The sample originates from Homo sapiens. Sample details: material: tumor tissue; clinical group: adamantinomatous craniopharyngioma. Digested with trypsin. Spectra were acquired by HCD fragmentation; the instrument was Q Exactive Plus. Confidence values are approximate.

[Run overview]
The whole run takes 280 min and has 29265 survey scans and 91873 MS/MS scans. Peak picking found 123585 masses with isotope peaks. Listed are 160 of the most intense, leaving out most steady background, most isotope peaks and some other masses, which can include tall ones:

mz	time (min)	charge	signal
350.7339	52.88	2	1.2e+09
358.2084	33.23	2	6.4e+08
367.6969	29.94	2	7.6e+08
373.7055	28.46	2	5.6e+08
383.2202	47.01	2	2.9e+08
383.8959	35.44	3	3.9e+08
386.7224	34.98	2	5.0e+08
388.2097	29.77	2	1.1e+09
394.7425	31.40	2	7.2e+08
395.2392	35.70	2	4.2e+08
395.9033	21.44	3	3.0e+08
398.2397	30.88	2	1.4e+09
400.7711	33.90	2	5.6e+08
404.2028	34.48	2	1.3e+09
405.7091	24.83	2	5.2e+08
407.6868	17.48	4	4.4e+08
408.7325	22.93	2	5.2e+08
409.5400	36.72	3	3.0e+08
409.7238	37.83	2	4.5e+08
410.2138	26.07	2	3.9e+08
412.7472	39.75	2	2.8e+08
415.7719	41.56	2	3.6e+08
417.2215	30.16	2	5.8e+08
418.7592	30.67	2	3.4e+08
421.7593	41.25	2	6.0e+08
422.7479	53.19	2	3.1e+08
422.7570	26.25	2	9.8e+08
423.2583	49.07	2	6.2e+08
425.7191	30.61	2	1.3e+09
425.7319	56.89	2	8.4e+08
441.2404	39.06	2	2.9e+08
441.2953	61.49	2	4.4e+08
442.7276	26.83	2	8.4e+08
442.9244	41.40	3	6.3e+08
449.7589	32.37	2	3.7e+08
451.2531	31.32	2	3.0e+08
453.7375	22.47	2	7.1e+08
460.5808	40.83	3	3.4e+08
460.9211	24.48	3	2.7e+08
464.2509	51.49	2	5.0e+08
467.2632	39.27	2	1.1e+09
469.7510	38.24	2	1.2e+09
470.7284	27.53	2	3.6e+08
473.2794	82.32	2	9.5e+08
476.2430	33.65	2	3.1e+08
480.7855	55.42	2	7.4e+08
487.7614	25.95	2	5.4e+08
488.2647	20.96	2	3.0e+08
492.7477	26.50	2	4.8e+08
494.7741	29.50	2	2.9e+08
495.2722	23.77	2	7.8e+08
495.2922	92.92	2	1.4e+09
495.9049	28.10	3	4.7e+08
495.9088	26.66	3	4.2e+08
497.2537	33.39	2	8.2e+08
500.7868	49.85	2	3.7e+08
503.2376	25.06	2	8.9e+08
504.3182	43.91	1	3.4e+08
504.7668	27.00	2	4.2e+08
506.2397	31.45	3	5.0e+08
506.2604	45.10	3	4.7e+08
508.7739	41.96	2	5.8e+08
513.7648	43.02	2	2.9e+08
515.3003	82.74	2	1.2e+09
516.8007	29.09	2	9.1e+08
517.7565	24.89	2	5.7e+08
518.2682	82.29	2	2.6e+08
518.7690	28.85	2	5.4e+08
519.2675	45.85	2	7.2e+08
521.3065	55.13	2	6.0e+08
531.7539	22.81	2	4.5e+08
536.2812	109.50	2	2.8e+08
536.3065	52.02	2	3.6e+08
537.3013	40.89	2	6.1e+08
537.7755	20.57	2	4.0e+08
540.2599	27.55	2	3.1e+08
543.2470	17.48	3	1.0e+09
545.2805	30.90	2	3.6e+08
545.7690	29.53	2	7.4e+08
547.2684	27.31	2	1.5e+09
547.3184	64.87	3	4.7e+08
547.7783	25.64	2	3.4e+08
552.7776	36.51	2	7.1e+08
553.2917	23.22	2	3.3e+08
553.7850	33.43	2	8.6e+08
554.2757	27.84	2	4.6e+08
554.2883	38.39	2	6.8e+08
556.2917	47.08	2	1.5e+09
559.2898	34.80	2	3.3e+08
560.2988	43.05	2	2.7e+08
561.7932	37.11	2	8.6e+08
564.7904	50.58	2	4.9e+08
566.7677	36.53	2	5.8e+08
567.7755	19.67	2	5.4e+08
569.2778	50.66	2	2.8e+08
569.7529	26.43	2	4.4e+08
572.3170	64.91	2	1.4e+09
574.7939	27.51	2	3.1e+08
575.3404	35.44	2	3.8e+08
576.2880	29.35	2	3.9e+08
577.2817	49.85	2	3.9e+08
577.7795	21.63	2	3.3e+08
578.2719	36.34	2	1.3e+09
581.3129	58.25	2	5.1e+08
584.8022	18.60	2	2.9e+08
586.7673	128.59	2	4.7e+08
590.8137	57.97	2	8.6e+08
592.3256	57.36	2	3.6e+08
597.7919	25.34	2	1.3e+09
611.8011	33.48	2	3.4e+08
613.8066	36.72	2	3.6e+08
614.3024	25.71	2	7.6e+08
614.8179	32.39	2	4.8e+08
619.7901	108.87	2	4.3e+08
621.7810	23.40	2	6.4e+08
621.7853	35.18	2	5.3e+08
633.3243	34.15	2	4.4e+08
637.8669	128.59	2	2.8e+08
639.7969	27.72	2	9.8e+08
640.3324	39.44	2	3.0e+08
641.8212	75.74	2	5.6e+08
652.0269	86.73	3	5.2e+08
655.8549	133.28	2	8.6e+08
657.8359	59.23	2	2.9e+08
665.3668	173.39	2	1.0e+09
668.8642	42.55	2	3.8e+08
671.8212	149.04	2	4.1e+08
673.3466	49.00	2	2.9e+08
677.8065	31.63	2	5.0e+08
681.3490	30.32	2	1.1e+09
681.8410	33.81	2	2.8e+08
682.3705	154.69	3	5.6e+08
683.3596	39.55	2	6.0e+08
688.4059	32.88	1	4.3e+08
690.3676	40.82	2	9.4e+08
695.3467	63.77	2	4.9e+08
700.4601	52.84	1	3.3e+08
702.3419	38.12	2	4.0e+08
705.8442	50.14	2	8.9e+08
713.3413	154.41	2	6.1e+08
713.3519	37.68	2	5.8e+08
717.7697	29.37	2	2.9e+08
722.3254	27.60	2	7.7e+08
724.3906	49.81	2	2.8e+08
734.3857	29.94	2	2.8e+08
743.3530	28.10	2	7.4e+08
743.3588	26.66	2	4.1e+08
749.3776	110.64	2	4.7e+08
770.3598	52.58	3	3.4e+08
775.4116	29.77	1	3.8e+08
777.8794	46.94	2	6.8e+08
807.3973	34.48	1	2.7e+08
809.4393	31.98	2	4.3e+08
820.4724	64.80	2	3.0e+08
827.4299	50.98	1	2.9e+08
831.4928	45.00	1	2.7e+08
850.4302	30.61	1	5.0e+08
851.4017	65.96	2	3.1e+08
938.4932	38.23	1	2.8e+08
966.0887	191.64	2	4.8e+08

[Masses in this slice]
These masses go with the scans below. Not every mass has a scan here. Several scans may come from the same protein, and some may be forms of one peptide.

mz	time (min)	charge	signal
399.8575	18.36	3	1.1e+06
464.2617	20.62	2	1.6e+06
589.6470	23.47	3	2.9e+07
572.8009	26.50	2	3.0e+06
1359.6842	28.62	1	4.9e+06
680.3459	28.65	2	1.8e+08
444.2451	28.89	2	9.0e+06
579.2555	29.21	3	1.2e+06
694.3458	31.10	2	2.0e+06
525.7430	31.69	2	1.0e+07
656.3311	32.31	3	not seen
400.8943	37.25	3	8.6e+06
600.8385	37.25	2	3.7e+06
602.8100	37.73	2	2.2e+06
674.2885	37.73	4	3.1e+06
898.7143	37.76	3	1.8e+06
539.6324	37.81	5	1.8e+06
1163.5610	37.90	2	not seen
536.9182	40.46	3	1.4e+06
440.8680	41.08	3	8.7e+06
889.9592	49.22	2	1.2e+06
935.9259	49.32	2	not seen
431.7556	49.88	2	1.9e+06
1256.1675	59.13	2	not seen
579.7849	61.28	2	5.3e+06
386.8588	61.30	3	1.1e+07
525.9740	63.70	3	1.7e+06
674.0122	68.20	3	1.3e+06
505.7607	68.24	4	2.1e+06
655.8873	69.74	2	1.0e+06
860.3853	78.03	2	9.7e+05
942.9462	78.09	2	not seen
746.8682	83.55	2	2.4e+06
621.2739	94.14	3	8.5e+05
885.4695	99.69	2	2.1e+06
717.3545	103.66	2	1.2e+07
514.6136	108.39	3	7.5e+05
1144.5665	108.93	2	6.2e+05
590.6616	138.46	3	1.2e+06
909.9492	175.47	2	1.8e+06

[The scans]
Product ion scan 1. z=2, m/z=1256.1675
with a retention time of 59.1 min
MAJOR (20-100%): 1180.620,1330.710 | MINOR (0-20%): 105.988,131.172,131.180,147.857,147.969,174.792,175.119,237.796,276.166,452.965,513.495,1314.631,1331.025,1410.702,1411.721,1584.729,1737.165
Best hit: no peptide assigned

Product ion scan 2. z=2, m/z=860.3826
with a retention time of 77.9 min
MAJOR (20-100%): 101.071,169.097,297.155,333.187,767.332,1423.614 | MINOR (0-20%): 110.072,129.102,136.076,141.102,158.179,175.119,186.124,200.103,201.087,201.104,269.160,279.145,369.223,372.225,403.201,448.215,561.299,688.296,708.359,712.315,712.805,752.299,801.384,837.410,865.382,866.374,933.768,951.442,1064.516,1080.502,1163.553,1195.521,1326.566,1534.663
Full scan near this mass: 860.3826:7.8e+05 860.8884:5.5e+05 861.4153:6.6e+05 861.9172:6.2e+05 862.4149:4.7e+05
Best hit: PAQPMDENEFIDASR (99%)
Marked peaks:
m/z 101.071: imm. Q
m/z 141.102: a(2)
m/z 169.097: b(2)
m/z 175.119: y(1)
m/z 200.103: int. AQ
m/z 269.160: a(3)
m/z 279.145: b(3)-H2O
m/z 297.155: b(3)
m/z 333.187: y(3)
m/z 448.215: y(4)
m/z 561.299: y(5)
m/z 712.315: y(12)^2
m/z 767.332: y(13)-H2O^2
m/z 837.410: y(7)
m/z 1080.502: y(9)
m/z 1195.521: y(10)
m/z 1326.566: y(11)
m/z 1423.614: y(12)

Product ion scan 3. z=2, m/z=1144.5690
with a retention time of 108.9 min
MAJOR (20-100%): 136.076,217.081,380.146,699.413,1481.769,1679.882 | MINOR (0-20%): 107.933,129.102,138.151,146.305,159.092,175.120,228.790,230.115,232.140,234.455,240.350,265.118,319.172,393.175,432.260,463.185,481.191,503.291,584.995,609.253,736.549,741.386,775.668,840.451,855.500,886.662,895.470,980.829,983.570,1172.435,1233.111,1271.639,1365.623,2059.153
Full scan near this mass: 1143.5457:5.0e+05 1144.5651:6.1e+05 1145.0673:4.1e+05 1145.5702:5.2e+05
Best hit: SEYTQPTPIQC(cam)QGVPVALSGR (99%)
Marked peaks:
m/z 136.076: imm. Y
m/z 175.120: y(1)
m/z 217.081: b(2)
m/z 230.115: int. TQ
m/z 232.140: y(2)
m/z 265.118: int. YT
m/z 319.172: y(3)
m/z 380.146: b(3)
m/z 393.175: int. YTQ
m/z 432.260: y(4)
m/z 463.185: b(4)-H2O
m/z 481.191: b(4)
m/z 503.291: y(5)
m/z 609.253: b(5)
m/z 699.413: y(7)
m/z 741.386: y(14)^2
m/z 840.451: y(16)^2
m/z 855.500: y(9)
m/z 895.470: y(17)-H2O^2
m/z 983.570: y(10)
m/z 1271.639: y(12)
m/z 1481.769: y(14)
m/z 1679.882: y(16)

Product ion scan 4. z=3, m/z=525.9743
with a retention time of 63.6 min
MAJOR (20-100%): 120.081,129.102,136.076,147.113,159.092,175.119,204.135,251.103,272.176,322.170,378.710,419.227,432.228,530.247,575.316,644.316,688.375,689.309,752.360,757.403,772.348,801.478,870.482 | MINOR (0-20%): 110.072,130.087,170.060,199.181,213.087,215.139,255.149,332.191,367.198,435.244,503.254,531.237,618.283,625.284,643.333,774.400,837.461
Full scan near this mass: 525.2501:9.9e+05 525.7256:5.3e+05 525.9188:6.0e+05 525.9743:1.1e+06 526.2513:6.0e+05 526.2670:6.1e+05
Best hit: QPQGHLLLIGVSGAGK at M+1 (90%)
Marked peaks:
m/z 110.072: imm. H
m/z 129.102: y(1)-H2O
m/z 130.087: y(1)-NH3
m/z 147.113: y(1)
m/z 204.135: y(2)
m/z 322.170: b(6)-H2O^2
m/z 332.191: y(4)
m/z 378.710: b(7)-H2O^2
m/z 419.227: y(5)
m/z 530.247: b(5)-H2O
m/z 531.237: b(5)-NH3
m/z 575.316: y(7)
m/z 643.333: b(6)-H2O
m/z 644.316: b(6)-NH3
m/z 757.403: b(7)-NH3
m/z 801.478: y(9)
m/z 870.482: b(8)-NH3

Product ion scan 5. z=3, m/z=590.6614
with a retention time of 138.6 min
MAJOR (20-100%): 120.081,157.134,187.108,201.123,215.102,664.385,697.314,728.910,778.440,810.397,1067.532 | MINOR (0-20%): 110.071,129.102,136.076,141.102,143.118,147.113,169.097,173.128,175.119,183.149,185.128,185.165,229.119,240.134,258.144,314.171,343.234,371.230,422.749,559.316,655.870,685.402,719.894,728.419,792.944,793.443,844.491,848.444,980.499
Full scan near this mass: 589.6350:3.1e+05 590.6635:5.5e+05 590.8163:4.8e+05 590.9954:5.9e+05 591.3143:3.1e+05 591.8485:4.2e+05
Best hit: DVVEPLLRPQWYVR (90%)
Marked peaks:
m/z 136.076: imm. Y
m/z 175.119: y(1)
m/z 187.108: a(2)
m/z 201.123: int. VE-CO
m/z 215.102: b(2)
m/z 229.119: int. VE
m/z 314.171: b(3)
m/z 559.316: y(8)^2
m/z 655.870: y(10)-NH3^2
m/z 664.385: y(10)^2
m/z 719.894: y(11)-H2O^2
m/z 728.910: y(11)^2
m/z 778.440: y(12)^2
m/z 848.444: y(6)

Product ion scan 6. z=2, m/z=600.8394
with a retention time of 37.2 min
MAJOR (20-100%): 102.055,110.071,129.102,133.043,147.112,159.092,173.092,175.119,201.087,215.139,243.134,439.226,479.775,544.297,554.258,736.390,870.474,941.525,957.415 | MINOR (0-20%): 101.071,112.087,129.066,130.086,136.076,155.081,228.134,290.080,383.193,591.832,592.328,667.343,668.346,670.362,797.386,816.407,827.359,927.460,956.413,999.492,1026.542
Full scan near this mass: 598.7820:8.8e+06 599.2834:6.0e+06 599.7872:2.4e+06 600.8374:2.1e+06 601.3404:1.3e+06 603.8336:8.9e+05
Best hit: LEASIENLRR (90%)
Marked peaks:
m/z 102.055: imm. E
m/z 112.087: imm. R-NH3
m/z 173.092: int. EA-CO
m/z 175.119: y(1)
m/z 201.087: int. EA
m/z 215.139: a(2)
m/z 228.134: int. NL
m/z 243.134: b(2)
m/z 383.193: b(4)-H2O
m/z 479.775: y(8)^2
m/z 544.297: y(9)^2
m/z 591.832: p-H2O^2
m/z 592.328: p-NH3^2
m/z 670.362: y(5)-NH3
m/z 941.525: y(8)-NH3

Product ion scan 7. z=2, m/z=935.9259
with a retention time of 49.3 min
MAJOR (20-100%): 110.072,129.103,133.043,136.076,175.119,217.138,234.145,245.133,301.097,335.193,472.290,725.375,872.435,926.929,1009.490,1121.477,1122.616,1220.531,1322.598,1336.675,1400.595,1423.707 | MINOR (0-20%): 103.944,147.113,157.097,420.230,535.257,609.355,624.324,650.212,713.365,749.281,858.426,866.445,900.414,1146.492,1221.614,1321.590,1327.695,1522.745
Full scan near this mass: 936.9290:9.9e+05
Best hit: ASC(cam)ESDVLHFTSTTTSK (99%)
Marked peaks:
m/z 110.072: imm. H
m/z 129.103: y(1)-H2O
m/z 133.043: imm. C(cam)
m/z 147.113: y(1)
m/z 234.145: y(2)
m/z 301.097: b(3)-H2O
m/z 335.193: y(3)
m/z 624.324: y(6)
m/z 650.212: b(6)
m/z 725.375: y(7)
m/z 749.281: b(7)
m/z 872.435: y(8)
m/z 900.414: y(16)^2
m/z 926.929: p-H2O^2
m/z 1009.490: y(9)
m/z 1146.492: b(10)
m/z 1336.675: y(12)
m/z 1423.707: y(13)

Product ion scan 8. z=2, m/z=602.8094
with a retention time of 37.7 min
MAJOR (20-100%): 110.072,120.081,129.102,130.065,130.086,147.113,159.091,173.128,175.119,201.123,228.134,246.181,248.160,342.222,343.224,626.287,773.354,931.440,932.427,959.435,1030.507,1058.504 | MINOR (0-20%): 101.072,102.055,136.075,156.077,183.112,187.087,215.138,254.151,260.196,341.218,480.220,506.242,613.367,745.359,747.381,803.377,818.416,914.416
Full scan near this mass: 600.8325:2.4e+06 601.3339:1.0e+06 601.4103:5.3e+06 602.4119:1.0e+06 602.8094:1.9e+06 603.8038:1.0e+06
Best hit: RPENEFWVK (99%)
Marked peaks:
m/z 102.055: imm. E
m/z 120.081: imm. F
m/z 129.102: y(1)-H2O
m/z 130.086: y(1)-NH3
m/z 147.113: y(1)
m/z 159.091: imm. W
m/z 246.181: y(2)
m/z 480.220: b(7)^2
m/z 626.287: b(5)
m/z 745.359: a(6)
m/z 773.354: b(6)
m/z 931.440: a(7)
m/z 959.435: b(7)
m/z 1030.507: a(8)
m/z 1058.504: b(8)

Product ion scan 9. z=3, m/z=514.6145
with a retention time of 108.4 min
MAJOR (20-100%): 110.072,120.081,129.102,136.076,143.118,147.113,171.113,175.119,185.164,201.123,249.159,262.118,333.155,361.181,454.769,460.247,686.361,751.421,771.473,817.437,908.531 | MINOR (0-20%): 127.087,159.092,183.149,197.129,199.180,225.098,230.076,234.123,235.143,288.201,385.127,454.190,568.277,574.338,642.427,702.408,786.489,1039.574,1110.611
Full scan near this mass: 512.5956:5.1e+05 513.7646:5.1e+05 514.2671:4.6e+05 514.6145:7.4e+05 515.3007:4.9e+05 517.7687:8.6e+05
Best hit: AVNFAMHELQLIR (99%)
Marked peaks:
m/z 110.072: imm. H
m/z 120.081: imm. F
m/z 143.118: a(2)
m/z 171.113: b(2)
m/z 175.119: y(1)
m/z 234.123: int. NF-CO
m/z 262.118: int. NF
m/z 288.201: y(2)
m/z 333.155: int. NFA
m/z 454.769: y(7)^2
m/z 642.427: y(5)
m/z 686.361: y(11)^2
m/z 771.473: y(6)
m/z 908.531: y(7)
m/z 1039.574: y(8)
m/z 1110.611: y(9)

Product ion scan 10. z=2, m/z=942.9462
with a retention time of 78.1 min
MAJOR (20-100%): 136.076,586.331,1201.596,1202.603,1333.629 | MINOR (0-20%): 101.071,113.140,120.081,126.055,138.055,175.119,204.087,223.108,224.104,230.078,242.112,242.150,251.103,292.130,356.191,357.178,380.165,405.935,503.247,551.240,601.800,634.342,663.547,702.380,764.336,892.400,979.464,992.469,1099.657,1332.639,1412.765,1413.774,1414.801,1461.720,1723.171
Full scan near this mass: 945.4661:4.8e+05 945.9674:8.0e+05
Best hit: ATSYQMPLVQC(cam)ASSSPR at M+2 (90%)
Marked peaks:
m/z 101.071: imm. Q
m/z 136.076: imm. Y
m/z 175.119: y(1)
m/z 242.112: b(3)-H2O
m/z 551.240: b(5)
m/z 764.336: y(7)
m/z 892.400: y(8)
m/z 1201.596: y(11)
m/z 1202.603: y(11) iso1
m/z 1332.639: y(12)

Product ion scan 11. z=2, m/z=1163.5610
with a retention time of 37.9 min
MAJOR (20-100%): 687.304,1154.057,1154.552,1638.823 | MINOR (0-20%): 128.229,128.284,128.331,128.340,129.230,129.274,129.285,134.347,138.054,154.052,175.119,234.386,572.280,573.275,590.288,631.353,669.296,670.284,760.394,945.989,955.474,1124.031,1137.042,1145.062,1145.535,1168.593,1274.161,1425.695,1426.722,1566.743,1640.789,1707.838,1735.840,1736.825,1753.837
Best hit: QSAERN(deam)SNLVGAAHEELQQSR at M+1 (90%)
Marked peaks:
m/z 175.119: y(1)
m/z 572.280: b(5)
m/z 631.353: y(5)
m/z 669.296: b(6)-H2O
m/z 670.284: b(6)-NH3
m/z 687.304: b(6)
m/z 760.394: y(6)
m/z 955.474: y(17)^2
m/z 1154.057: p-H2O^2
m/z 1154.552: p-NH3^2
m/z 1168.593: y(10)
m/z 1638.823: y(15)
m/z 1735.840: y(16)-H2O
m/z 1736.825: y(16)-NH3
m/z 1753.837: y(16)

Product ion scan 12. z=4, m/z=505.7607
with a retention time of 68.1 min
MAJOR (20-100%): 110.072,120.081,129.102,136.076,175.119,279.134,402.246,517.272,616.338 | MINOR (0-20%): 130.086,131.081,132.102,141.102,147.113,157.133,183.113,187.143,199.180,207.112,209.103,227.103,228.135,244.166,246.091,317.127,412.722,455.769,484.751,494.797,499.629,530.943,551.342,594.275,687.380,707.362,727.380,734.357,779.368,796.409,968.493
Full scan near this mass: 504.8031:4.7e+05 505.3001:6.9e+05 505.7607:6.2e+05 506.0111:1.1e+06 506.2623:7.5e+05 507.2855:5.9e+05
Best hit: INMAHLC(cam)VIGSHAVN(deam)GVAR (99%)
Marked peaks:
m/z 110.072: imm. H
m/z 175.119: y(1)
m/z 228.135: b(2)
m/z 317.127: int. NMA
m/z 402.246: y(4)
m/z 412.722: y(8)^2
m/z 484.751: y(10)^2
m/z 517.272: y(5)
m/z 530.943: y(15)^3
m/z 616.338: y(6)
m/z 687.380: y(7)
m/z 727.380: y(14)^2
m/z 968.493: y(10)

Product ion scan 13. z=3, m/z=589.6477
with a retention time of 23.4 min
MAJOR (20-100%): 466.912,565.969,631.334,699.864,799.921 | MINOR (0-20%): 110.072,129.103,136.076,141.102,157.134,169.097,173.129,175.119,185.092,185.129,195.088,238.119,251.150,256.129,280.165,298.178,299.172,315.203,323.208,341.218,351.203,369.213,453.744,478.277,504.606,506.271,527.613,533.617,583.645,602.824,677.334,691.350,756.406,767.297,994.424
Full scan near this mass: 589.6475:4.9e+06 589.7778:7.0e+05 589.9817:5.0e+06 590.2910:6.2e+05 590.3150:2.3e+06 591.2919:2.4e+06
Best hit: APVTGYVRFLNEWSK (60%)
Marked peaks:
m/z 129.103: y(1)-H2O
m/z 136.076: imm. Y
m/z 141.102: a(2)
m/z 169.097: b(2)
m/z 280.165: int. PVT-H2O
m/z 298.178: int. PVT
m/z 341.218: a(4)
m/z 351.203: b(4)-H2O
m/z 369.213: b(4)
m/z 533.617: y(13)^3
m/z 565.969: y(14)^3
m/z 583.645: p-H2O^3
m/z 691.350: y(11)-NH3^2
m/z 699.864: y(11)^2
m/z 799.921: y(13)^2

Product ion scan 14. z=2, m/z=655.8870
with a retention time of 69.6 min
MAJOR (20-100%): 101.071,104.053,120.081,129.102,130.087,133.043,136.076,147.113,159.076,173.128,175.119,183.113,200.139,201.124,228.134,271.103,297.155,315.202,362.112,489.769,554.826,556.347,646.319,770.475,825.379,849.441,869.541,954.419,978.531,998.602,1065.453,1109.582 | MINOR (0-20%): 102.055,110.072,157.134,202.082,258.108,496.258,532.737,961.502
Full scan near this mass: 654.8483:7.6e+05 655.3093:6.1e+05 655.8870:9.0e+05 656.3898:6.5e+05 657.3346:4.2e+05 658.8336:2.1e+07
Best hit: LAQEVLTPAQIK (90%)
Marked peaks:
m/z 101.071: imm. Q
m/z 102.055: imm. E
m/z 129.102: y(1)-H2O
m/z 130.087: y(1)-NH3
m/z 147.113: y(1)
m/z 157.134: a(2)
m/z 554.826: y(10)-H2O^2
m/z 556.347: y(5)
m/z 770.475: y(7)
m/z 869.541: y(8)
m/z 998.602: y(9)

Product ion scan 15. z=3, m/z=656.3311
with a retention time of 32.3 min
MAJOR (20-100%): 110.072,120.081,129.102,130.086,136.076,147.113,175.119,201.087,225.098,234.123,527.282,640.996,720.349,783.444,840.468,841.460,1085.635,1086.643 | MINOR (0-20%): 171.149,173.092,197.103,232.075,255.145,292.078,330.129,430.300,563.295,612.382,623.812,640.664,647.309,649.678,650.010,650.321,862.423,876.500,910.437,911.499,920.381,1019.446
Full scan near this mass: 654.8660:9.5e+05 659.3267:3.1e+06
Best hit: KERPTDEEGFLHPPGEK at M+1 (55%)
Marked peaks:
m/z 110.072: imm. H
m/z 120.081: imm. F
m/z 129.102: y(1)-H2O
m/z 130.086: y(1)-NH3
m/z 147.113: y(1)
m/z 527.282: y(5)
m/z 647.309: y(6)-NH3
m/z 650.321: p-NH3^3
m/z 720.349: b(12)^2
m/z 910.437: b(16)^2

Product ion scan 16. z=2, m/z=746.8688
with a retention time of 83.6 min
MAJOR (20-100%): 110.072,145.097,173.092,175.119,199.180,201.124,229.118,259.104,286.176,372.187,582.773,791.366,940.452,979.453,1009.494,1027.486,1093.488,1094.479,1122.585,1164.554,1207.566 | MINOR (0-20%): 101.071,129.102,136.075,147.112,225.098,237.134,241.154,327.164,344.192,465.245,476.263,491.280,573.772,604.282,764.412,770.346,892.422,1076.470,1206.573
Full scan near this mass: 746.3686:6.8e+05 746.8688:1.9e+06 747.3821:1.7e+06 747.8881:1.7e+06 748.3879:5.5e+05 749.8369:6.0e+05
Best hit: TALIN(deam)STGEEVAMR (98%)
Marked peaks:
m/z 145.097: a(2)
m/z 173.092: b(2)
m/z 175.119: y(1)
m/z 201.124: int. IN(deam)-CO
m/z 229.118: int. IN(deam)
m/z 286.176: b(3)
m/z 476.263: y(4)
m/z 604.282: y(11)^2
m/z 791.366: y(7)
m/z 892.422: y(8)
m/z 979.453: y(9)
m/z 1076.470: y(10)-H2O
m/z 1094.479: y(10)
m/z 1207.566: y(11)

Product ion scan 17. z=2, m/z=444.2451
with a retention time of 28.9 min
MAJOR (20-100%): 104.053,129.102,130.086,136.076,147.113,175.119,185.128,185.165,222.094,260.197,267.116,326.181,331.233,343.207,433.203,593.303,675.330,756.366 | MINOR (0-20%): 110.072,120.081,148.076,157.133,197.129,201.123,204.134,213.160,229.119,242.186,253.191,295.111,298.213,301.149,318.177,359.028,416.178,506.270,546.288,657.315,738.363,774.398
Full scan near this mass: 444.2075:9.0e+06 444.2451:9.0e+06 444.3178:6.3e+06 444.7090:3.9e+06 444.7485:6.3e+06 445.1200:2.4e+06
Best hit: LVEIDNGK (99%)
Marked peaks:
m/z 129.102: y(1)-H2O
m/z 130.086: y(1)-NH3
m/z 147.113: y(1)
m/z 185.165: a(2)
m/z 204.134: y(2)
m/z 213.160: b(2)
m/z 301.149: y(3)-NH3
m/z 318.177: y(3)
m/z 416.178: y(4)-NH3
m/z 433.203: y(4)
m/z 546.288: y(5)
m/z 657.315: y(6)-H2O
m/z 675.330: y(6)
m/z 774.398: y(7)
Likely interfering peptide: MYSYPAR, charge 2, m/z 444.21; its peaks: y(1) 175.119, b(2) 295.111, y(3) 343.207, y(4) 506.270, y(5) 593.303, y(6) 756.366

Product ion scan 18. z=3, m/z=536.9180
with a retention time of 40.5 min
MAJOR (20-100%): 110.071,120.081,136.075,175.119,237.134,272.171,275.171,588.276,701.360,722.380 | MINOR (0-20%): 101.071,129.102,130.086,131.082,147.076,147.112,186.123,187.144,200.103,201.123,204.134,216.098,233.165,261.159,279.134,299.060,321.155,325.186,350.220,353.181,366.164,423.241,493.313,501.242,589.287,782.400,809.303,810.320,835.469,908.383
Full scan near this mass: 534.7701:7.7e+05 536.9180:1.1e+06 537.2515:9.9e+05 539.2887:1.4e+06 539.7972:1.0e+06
Best hit: AGNAHDENVLSYYR (90%)
Marked peaks:
m/z 101.071: a(2)
m/z 110.071: imm. H
m/z 136.075: imm. Y
m/z 175.119: y(1)
m/z 321.155: y(2)-NH3
m/z 501.242: y(3)
m/z 588.276: y(4)
m/z 701.360: y(5)
m/z 908.383: b(9)

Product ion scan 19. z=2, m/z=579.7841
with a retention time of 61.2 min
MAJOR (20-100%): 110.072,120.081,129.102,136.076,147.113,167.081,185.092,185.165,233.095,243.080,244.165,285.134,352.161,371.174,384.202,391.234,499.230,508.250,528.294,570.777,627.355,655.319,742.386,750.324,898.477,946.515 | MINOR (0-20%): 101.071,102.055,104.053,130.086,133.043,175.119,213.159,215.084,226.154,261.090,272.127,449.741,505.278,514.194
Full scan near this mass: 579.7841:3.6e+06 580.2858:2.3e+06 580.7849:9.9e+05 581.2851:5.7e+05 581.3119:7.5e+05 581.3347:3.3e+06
Best hit: EMGVDVHFPK (99%)
Marked peaks:
m/z 102.055: a(1)
m/z 104.053: imm. M
m/z 110.072: imm. H
m/z 120.081: imm. F
m/z 129.102: y(1)-H2O
m/z 130.086: y(1)-NH3
m/z 147.113: y(1)
m/z 226.154: y(2)-H2O
m/z 233.095: a(2)
m/z 243.080: b(2)-H2O
m/z 244.165: y(2)
m/z 261.090: b(2)
m/z 285.134: int. HF
m/z 352.161: int. DVH
m/z 384.202: int. VHF
m/z 391.234: y(3)
m/z 449.741: y(8)^2
m/z 499.230: int. DVHF
m/z 514.194: b(5)-H2O
m/z 528.294: y(4)
m/z 570.777: p-H2O^2
m/z 627.355: y(5)
m/z 742.386: y(6)
m/z 750.324: b(7)-H2O
m/z 898.477: y(8)

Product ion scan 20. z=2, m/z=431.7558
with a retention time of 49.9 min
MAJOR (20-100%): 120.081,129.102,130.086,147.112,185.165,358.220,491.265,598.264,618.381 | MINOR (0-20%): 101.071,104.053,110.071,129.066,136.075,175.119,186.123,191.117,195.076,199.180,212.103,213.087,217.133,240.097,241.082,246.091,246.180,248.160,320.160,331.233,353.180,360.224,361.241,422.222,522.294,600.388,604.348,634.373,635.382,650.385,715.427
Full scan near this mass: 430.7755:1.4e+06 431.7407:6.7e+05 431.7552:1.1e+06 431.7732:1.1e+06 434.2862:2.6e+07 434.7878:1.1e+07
Best hit: FPSAVTIK (95%)
Marked peaks:
m/z 120.081: imm. F
m/z 129.102: y(1)-H2O
m/z 130.086: y(1)-NH3
m/z 147.112: y(1)
m/z 217.133: a(2)
m/z 358.220: y(7)^2
m/z 361.241: y(3)
m/z 618.381: y(6)
m/z 715.427: y(7)

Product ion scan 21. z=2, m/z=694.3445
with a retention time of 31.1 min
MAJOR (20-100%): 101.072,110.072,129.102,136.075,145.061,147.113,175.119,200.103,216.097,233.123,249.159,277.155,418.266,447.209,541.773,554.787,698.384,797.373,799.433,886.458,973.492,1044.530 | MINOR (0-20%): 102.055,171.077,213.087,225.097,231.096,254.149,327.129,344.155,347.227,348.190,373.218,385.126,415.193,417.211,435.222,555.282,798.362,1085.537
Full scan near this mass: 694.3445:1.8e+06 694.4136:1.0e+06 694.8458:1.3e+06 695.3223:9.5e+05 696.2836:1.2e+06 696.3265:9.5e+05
Best hit: SGAQASSTPLS(fo)PTR (85%)
Marked peaks:
m/z 101.072: imm. Q
m/z 145.061: b(2)
m/z 175.119: y(1)
m/z 200.103: int. AQ
m/z 213.087: int. S(fo)P
m/z 216.097: b(3)
m/z 327.129: b(4)-NH3
m/z 344.155: b(4)
m/z 373.218: y(3)
m/z 415.193: b(5)
m/z 435.222: y(8)-NH3^2
m/z 698.384: y(6)
m/z 799.433: y(7)
m/z 886.458: y(8)
m/z 973.492: y(9)
m/z 1044.530: y(10)

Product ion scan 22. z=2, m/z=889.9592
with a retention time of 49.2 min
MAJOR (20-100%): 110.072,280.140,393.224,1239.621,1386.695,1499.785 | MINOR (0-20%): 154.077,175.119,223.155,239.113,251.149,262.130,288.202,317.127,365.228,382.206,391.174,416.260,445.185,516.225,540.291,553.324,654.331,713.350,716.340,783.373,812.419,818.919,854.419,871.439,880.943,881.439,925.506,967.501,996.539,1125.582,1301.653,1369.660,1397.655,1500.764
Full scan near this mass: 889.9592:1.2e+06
Best hit: AAHIFNEALVC(cam)HQIR (99%)
Marked peaks:
m/z 110.072: imm. H
m/z 175.119: y(1)
m/z 223.155: int. HI-CO
m/z 251.149: int. HI
m/z 262.130: b(3)-H2O
m/z 280.140: b(3)
m/z 288.202: y(2)
m/z 365.228: a(4)
m/z 393.224: b(4)
m/z 416.260: y(3)
m/z 540.291: b(5)
m/z 553.324: y(4)
m/z 654.331: b(6)
m/z 713.350: y(5)
m/z 783.373: b(7)
m/z 812.419: y(6)
m/z 818.919: y(13)^2
m/z 854.419: b(8)
m/z 880.943: p-H2O^2
m/z 881.439: p-NH3^2
m/z 925.506: y(7)
m/z 967.501: b(9)
m/z 996.539: y(8)
m/z 1125.582: y(9)
m/z 1239.621: y(10)
m/z 1369.660: y(11)-NH3
m/z 1386.695: y(11)
m/z 1499.785: y(12)

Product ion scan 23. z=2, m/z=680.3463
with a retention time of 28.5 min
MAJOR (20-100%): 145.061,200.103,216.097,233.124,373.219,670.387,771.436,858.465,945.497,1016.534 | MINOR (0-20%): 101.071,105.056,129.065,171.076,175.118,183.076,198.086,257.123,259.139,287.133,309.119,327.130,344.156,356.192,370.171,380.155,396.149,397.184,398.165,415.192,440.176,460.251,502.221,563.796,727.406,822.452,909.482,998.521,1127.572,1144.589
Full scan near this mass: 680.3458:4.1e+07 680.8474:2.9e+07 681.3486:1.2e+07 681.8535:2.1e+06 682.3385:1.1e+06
Against scan 21, this peptide measures about 28.00 Da lighter. Recurring here: scan 21's b(2), b(3), b(4), b(5), y(1) and y(3). Moved by the same mass: that scan's y(6) to 670.387, y(7) to 771.436, y(8) to 858.465, y(9) to 945.497, y(10) to 1016.534.
Best hit: SGAQASSTPLSPTR (99%)
Marked peaks:
m/z 101.071: imm. Q
m/z 129.065: int. GA
m/z 145.061: b(2)
m/z 175.118: y(1)
m/z 198.086: b(3)-H2O
m/z 200.103: int. AQ
m/z 216.097: b(3)
m/z 257.123: int. GAQ
m/z 259.139: y(2)-NH3
m/z 287.133: int. QAS
m/z 327.130: b(4)-NH3
m/z 344.156: b(4)
m/z 356.192: y(3)-NH3
m/z 373.219: y(3)
m/z 397.184: b(5)-H2O
m/z 398.165: b(5)-NH3
m/z 415.192: b(5)
m/z 460.251: y(4)
m/z 502.221: b(6)
m/z 563.796: y(11)-H2O^2
m/z 670.387: y(6)
m/z 771.436: y(7)
m/z 858.465: y(8)
m/z 945.497: y(9)
m/z 998.521: y(10)-H2O
m/z 1016.534: y(10)
m/z 1127.572: y(11)-NH3
m/z 1144.589: y(11)

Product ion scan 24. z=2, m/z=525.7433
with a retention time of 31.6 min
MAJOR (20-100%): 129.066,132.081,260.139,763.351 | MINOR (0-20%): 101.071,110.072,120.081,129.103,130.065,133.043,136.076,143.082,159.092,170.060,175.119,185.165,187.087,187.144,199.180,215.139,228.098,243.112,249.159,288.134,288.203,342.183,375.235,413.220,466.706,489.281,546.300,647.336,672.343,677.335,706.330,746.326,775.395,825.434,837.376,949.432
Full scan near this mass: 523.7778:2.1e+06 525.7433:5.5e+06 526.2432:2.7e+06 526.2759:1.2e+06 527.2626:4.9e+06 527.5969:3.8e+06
Best hit: TWGC(cam)GNSLR (99%)
Marked peaks:
m/z 133.043: imm. C(cam)
m/z 159.092: imm. W
m/z 175.119: y(1)
m/z 260.139: a(2)
m/z 288.134: b(2)
m/z 288.203: y(2)
m/z 375.235: y(3)
m/z 466.706: y(8)-NH3^2
m/z 489.281: y(4)
m/z 546.300: y(5)
m/z 706.330: y(6)
m/z 746.326: y(7)-NH3
m/z 763.351: y(7)
m/z 949.432: y(8)

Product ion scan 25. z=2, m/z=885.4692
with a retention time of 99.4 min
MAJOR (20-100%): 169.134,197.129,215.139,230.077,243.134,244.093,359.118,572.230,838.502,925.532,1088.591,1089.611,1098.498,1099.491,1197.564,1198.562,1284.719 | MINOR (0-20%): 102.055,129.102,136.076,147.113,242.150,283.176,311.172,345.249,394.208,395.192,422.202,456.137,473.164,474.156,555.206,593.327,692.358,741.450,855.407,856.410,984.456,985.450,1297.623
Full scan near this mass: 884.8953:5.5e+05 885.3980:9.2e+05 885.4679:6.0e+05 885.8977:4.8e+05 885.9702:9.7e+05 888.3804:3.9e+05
Best hit: LEEGGPVYSPPAEVVVK (99%)
Marked peaks:
m/z 102.055: imm. E
m/z 129.102: y(1)-H2O
m/z 136.076: imm. Y
m/z 147.113: y(1)
m/z 169.134: int. PV-CO
m/z 197.129: int. PV
m/z 215.139: a(2)
m/z 243.134: b(2)
m/z 244.093: int. EGG
m/z 311.172: int. GGPV
m/z 345.249: y(3)
m/z 395.192: int. PPAE
m/z 593.327: int. PPAEVV
m/z 741.450: y(7)
m/z 838.502: y(8)
m/z 925.532: y(9)
m/z 1088.591: y(10)
m/z 1284.719: y(12)
Likely interfering peptide: DNENVVNEYSSELEK, charge 2, m/z 884.89; its peaks: b(2) 230.077, b(3) 359.118, b(4) 473.164, b(5) 572.230, y(7) 855.407, y(8) 984.456, y(9) 1098.498, y(10) 1197.564

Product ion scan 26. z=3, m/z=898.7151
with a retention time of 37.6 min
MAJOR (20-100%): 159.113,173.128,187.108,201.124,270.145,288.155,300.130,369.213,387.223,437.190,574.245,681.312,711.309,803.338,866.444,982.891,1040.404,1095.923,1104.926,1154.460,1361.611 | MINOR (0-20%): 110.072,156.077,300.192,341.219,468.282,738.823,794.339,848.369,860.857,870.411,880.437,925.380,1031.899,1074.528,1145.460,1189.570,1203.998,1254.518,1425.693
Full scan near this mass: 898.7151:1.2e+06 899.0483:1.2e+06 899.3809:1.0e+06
Best hit: SVTVVEDDEDEDGDDLLHHHHGSH (99%)
Marked peaks:
m/z 110.072: imm. H
m/z 156.077: y(1)
m/z 159.113: a(2)
m/z 173.128: int. VT-CO
m/z 187.108: b(2)
m/z 201.124: int. VT
m/z 270.145: b(3)-H2O
m/z 288.155: b(3)
m/z 300.130: y(3)
m/z 300.192: int. VTV
m/z 369.213: b(4)-H2O
m/z 387.223: b(4)
m/z 437.190: y(4)
m/z 468.282: b(5)-H2O
m/z 574.245: y(5)
m/z 681.312: y(12)^2
m/z 711.309: y(6)
m/z 738.823: y(13)^2
m/z 794.339: y(14)-H2O^2
m/z 803.338: y(14)^2
m/z 848.369: y(7)
m/z 860.857: y(15)^2
m/z 925.380: y(16)^2
m/z 982.891: y(17)^2
m/z 1040.404: y(18)^2
m/z 1074.528: y(9)
m/z 1095.923: y(19)-H2O^2
m/z 1104.926: y(19)^2
m/z 1145.460: y(20)-H2O^2
m/z 1154.460: y(20)^2
m/z 1189.570: y(10)
m/z 1203.998: y(21)^2
m/z 1254.518: y(22)^2
m/z 1361.611: y(12)

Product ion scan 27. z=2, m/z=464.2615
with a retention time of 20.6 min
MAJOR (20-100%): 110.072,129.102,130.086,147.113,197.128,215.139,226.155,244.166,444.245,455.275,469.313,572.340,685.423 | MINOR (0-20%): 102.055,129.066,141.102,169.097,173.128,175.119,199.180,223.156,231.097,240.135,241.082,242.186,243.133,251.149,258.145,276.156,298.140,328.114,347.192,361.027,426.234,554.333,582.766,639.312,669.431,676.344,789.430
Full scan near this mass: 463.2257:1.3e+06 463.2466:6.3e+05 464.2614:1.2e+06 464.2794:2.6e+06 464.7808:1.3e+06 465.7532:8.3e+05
Best hit: EESLPKPK (99%)
Marked peaks:
m/z 102.055: a(1)
m/z 129.102: y(1)-H2O
m/z 130.086: y(1)-NH3
m/z 147.113: y(1)
m/z 226.155: y(2)-H2O
m/z 231.097: a(2)
m/z 241.082: b(2)-H2O
m/z 244.166: y(2)
m/z 328.114: b(3)-H2O
m/z 469.313: y(4)
m/z 669.431: y(6)
Likely interfering peptide: EIIKPAEK, charge 2, m/z 464.28; its peaks: b(2) 243.133, y(2) 276.156, y(3) 347.192, y(4) 444.245, y(5) 572.340, y(6) 685.423

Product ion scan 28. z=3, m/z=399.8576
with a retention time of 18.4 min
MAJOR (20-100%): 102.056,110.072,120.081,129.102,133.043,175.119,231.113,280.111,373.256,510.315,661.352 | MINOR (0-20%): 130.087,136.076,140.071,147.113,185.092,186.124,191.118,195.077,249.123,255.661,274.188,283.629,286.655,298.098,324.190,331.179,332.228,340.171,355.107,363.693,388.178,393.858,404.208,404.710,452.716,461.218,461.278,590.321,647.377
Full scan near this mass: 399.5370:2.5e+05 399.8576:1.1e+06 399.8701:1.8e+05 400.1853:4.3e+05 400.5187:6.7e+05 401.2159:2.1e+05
Best hit: EFNC(cam)HHVVR (99%)
Marked peaks:
m/z 102.056: a(1)
m/z 110.072: imm. H
m/z 120.081: imm. F
m/z 133.043: imm. C(cam)
m/z 175.119: y(1)
m/z 249.123: a(2)
m/z 255.661: y(4)^2
m/z 274.188: y(2)
m/z 298.098: int. C(cam)H
m/z 324.190: y(5)^2
m/z 373.256: y(3)
m/z 393.858: p-H2O^3
m/z 404.208: y(6)^2
m/z 452.716: y(7)-NH3^2
m/z 510.315: y(4)
m/z 647.377: y(5)

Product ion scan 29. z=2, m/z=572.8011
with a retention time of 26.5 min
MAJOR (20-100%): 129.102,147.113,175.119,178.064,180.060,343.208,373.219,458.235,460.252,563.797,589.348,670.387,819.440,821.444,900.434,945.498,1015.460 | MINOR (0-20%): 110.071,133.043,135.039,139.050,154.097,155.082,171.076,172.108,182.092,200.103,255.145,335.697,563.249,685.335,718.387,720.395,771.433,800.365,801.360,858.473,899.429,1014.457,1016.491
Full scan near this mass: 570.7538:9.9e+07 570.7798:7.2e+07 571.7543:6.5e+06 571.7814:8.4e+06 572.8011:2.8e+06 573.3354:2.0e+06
Against scan 23, this peptide measures about 215.09 Da lighter. Recurring here: that scan's y(1), y(3), y(4), y(6), y(7), y(8) and y(9). Moved by the same mass: that scan's b(5) to 200.103 (b(2) here).
Best hit: QASSTPLSPTR (99%)
Marked peaks:
m/z 172.108: a(2)
m/z 175.119: y(1)
m/z 182.092: b(2)-H2O
m/z 200.103: b(2)
m/z 335.697: y(6)^2
m/z 373.219: y(3)
m/z 460.252: y(4)
m/z 563.797: p-H2O^2
m/z 670.387: y(6)
m/z 771.433: y(7)
m/z 858.473: y(8)
m/z 945.498: y(9)

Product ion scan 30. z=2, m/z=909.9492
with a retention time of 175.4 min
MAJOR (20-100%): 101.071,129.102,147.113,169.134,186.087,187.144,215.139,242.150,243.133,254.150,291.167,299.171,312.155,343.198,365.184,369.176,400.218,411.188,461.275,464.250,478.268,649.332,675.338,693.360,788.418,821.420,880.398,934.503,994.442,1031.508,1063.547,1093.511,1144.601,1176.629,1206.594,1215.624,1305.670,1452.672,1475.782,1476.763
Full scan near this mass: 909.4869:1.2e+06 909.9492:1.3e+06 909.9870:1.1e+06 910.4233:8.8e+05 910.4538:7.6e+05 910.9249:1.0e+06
Best hit: LGPVDMLVNC(cam)AGMAVSGK (99%)
Marked peaks:
m/z 129.102: y(1)-H2O
m/z 147.113: y(1)
m/z 254.150: int. GPV
m/z 291.167: y(3)
m/z 312.155: int. PVD
m/z 369.176: int. GPVD
m/z 461.275: y(5)
m/z 464.250: b(5)-H2O
m/z 649.332: y(7)
m/z 880.398: y(9)
m/z 994.442: y(10)
m/z 1093.511: y(11)
m/z 1206.594: y(12)
m/z 1452.672: y(14)
Likely interfering peptide: TLQGLEIELQSQLSMK, charge 2, m/z 909.49; its peaks: b(2) 215.139, b(3) 343.198, y(3) 365.184, b(4) 400.218, y(4) 478.268, y(6) 693.360, y(7) 821.420, y(8) 934.503, y(9) 1063.547, y(10) 1176.629, y(11) 1305.670, y(13) 1475.782

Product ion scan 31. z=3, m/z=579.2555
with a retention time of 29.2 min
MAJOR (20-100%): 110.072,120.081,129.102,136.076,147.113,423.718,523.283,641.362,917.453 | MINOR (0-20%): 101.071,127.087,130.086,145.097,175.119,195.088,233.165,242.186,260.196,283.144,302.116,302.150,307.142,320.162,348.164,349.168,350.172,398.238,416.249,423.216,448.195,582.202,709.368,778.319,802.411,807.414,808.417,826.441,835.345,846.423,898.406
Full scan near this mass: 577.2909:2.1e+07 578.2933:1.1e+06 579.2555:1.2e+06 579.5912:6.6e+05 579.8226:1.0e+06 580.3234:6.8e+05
Best hit: TSIRDPC(cam)AGPVC(cam)DC(cam)K (90%)
Marked peaks:
m/z 129.102: y(1)-H2O
m/z 130.086: y(1)-NH3
m/z 147.113: y(1)
m/z 307.142: y(2)
m/z 582.202: y(4)
m/z 778.319: y(6)
m/z 835.345: y(7)

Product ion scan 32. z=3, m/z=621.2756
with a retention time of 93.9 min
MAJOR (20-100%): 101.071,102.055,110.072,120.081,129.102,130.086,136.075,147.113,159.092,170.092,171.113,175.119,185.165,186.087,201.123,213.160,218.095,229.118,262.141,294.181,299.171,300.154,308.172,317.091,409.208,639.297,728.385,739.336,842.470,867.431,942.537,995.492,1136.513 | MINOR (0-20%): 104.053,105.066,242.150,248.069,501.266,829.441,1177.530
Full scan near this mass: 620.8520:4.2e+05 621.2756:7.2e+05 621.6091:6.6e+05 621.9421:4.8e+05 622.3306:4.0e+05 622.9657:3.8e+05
Best hit: SC(cam)SVPTGPATTFC(cam)SFDK (90%)
Marked peaks:
m/z 120.081: imm. F
m/z 129.102: y(1)-H2O
m/z 130.086: y(1)-NH3
m/z 147.113: y(1)
m/z 248.069: b(2)
m/z 262.141: y(2)
m/z 317.091: b(3)-H2O
m/z 409.208: y(3)

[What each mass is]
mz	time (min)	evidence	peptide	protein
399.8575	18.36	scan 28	EFNC(cam)HHVVR	IGF1R
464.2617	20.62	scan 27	EESLPKPK	APOOL
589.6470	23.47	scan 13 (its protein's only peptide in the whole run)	APVTGYVRFLNEWSK (uncertain)	HMG20B, if the peptide is right (rests on one peptide)
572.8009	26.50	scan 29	QASSTPLSPTR	LMNA
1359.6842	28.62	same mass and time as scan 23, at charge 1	SGAQASSTPLSPTR	LMNA
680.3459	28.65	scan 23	SGAQASSTPLSPTR	LMNA
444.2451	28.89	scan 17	LVEIDNGK	LMNA
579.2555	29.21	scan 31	TSIRDPC(cam)AGPVC(cam)DC(cam)K	CACNA2D1
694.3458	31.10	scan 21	SGAQASSTPLS(fo)PTR	LMNA
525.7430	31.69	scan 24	TWGC(cam)GNSLR	LMNA
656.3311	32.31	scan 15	KERPTDEEGFLHPPGEK at M+1 (uncertain)	ITPR3, if the peptide is right
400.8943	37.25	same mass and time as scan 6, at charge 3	LEASIENLRR	IQGAP2
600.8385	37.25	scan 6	LEASIENLRR	IQGAP2
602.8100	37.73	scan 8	RPENEFWVK	TMLHE
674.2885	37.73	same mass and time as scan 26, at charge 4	SVTVVEDDEDEDGDDLLHHHHGSH	LMNA
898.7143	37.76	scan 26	SVTVVEDDEDEDGDDLLHHHHGSH	LMNA
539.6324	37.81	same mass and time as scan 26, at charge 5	SVTVVEDDEDEDGDDLLHHHHGSH	LMNA
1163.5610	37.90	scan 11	QSAERN(deam)SNLVGAAHEELQQSR at M+1	LMNA
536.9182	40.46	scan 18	AGNAHDENVLSYYR	ITPR3
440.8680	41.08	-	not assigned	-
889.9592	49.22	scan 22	AAHIFNEALVC(cam)HQIR	MYO1B
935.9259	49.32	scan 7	ASC(cam)ESDVLHFTSTTTSK	IGF1R
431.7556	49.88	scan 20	FPSAVTIK	CACNA2D1
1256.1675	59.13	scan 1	not assigned	-
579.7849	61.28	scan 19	EMGVDVHFPK	AHNAK
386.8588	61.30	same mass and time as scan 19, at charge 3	EMGVDVHFPK	AHNAK
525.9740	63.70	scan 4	QPQGHLLLIGVSGAGK at M+1	-
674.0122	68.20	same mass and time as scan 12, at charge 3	INMAHLC(cam)VIGSHAVN(deam)GVAR	PYGB
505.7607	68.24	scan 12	INMAHLC(cam)VIGSHAVN(deam)GVAR	PYGB
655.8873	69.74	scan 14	LAQEVLTPAQIK	LANCL3
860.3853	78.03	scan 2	PAQPMDENEFIDASR	CTNNA1
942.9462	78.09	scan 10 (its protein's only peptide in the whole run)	ATSYQMPLVQC(cam)ASSSPR at M+2	APCDD1 (rests on one peptide)
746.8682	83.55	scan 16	TALIN(deam)STGEEVAMR	LMNA
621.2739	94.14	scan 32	SC(cam)SVPTGPATTFC(cam)SFDK	KRTAP3-1 (or a close relative)
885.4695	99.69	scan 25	LEEGGPVYSPPAEVVVK	LETM1
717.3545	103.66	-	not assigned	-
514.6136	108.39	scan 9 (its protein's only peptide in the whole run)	AVNFAMHELQLIR	APCDD1 (rests on one peptide)
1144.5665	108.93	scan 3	SEYTQPTPIQC(cam)QGVPVALSGR	DDX42
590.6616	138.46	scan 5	DVVEPLLRPQWYVR	-
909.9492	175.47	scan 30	LGPVDMLVNC(cam)AGMAVSGK	KDSR

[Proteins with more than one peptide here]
- Scans 7 and 28: 2 peptides of Insulin-like growth factor 1 receptor (IGF1R, P08069). These scans cover residues 486-502 and 1056-1064 of its 1367 residues.
- Scans 9 and 10: 2 peptides of Protein APCDD1 (APCDD1, Q8J025). These scans cover residues 201-213 and 456-472 of its 514 residues.
- Scans 11, 16, 17, 21, 23, 24, 26 and 29: 7 peptides of Prelamin-A/C (LMNA, P02545). These scans cover residues 12-25, 226-233, 276-296, 519-541 and 546-569 of its 664 residues.
- Scans 20 and 31: 2 peptides of Voltage-dependent calcium channel subunit alpha-2/delta-1 (CACNA2D1, P54289). These scans cover residues 27-34 and 828-842 of its 1103 residues.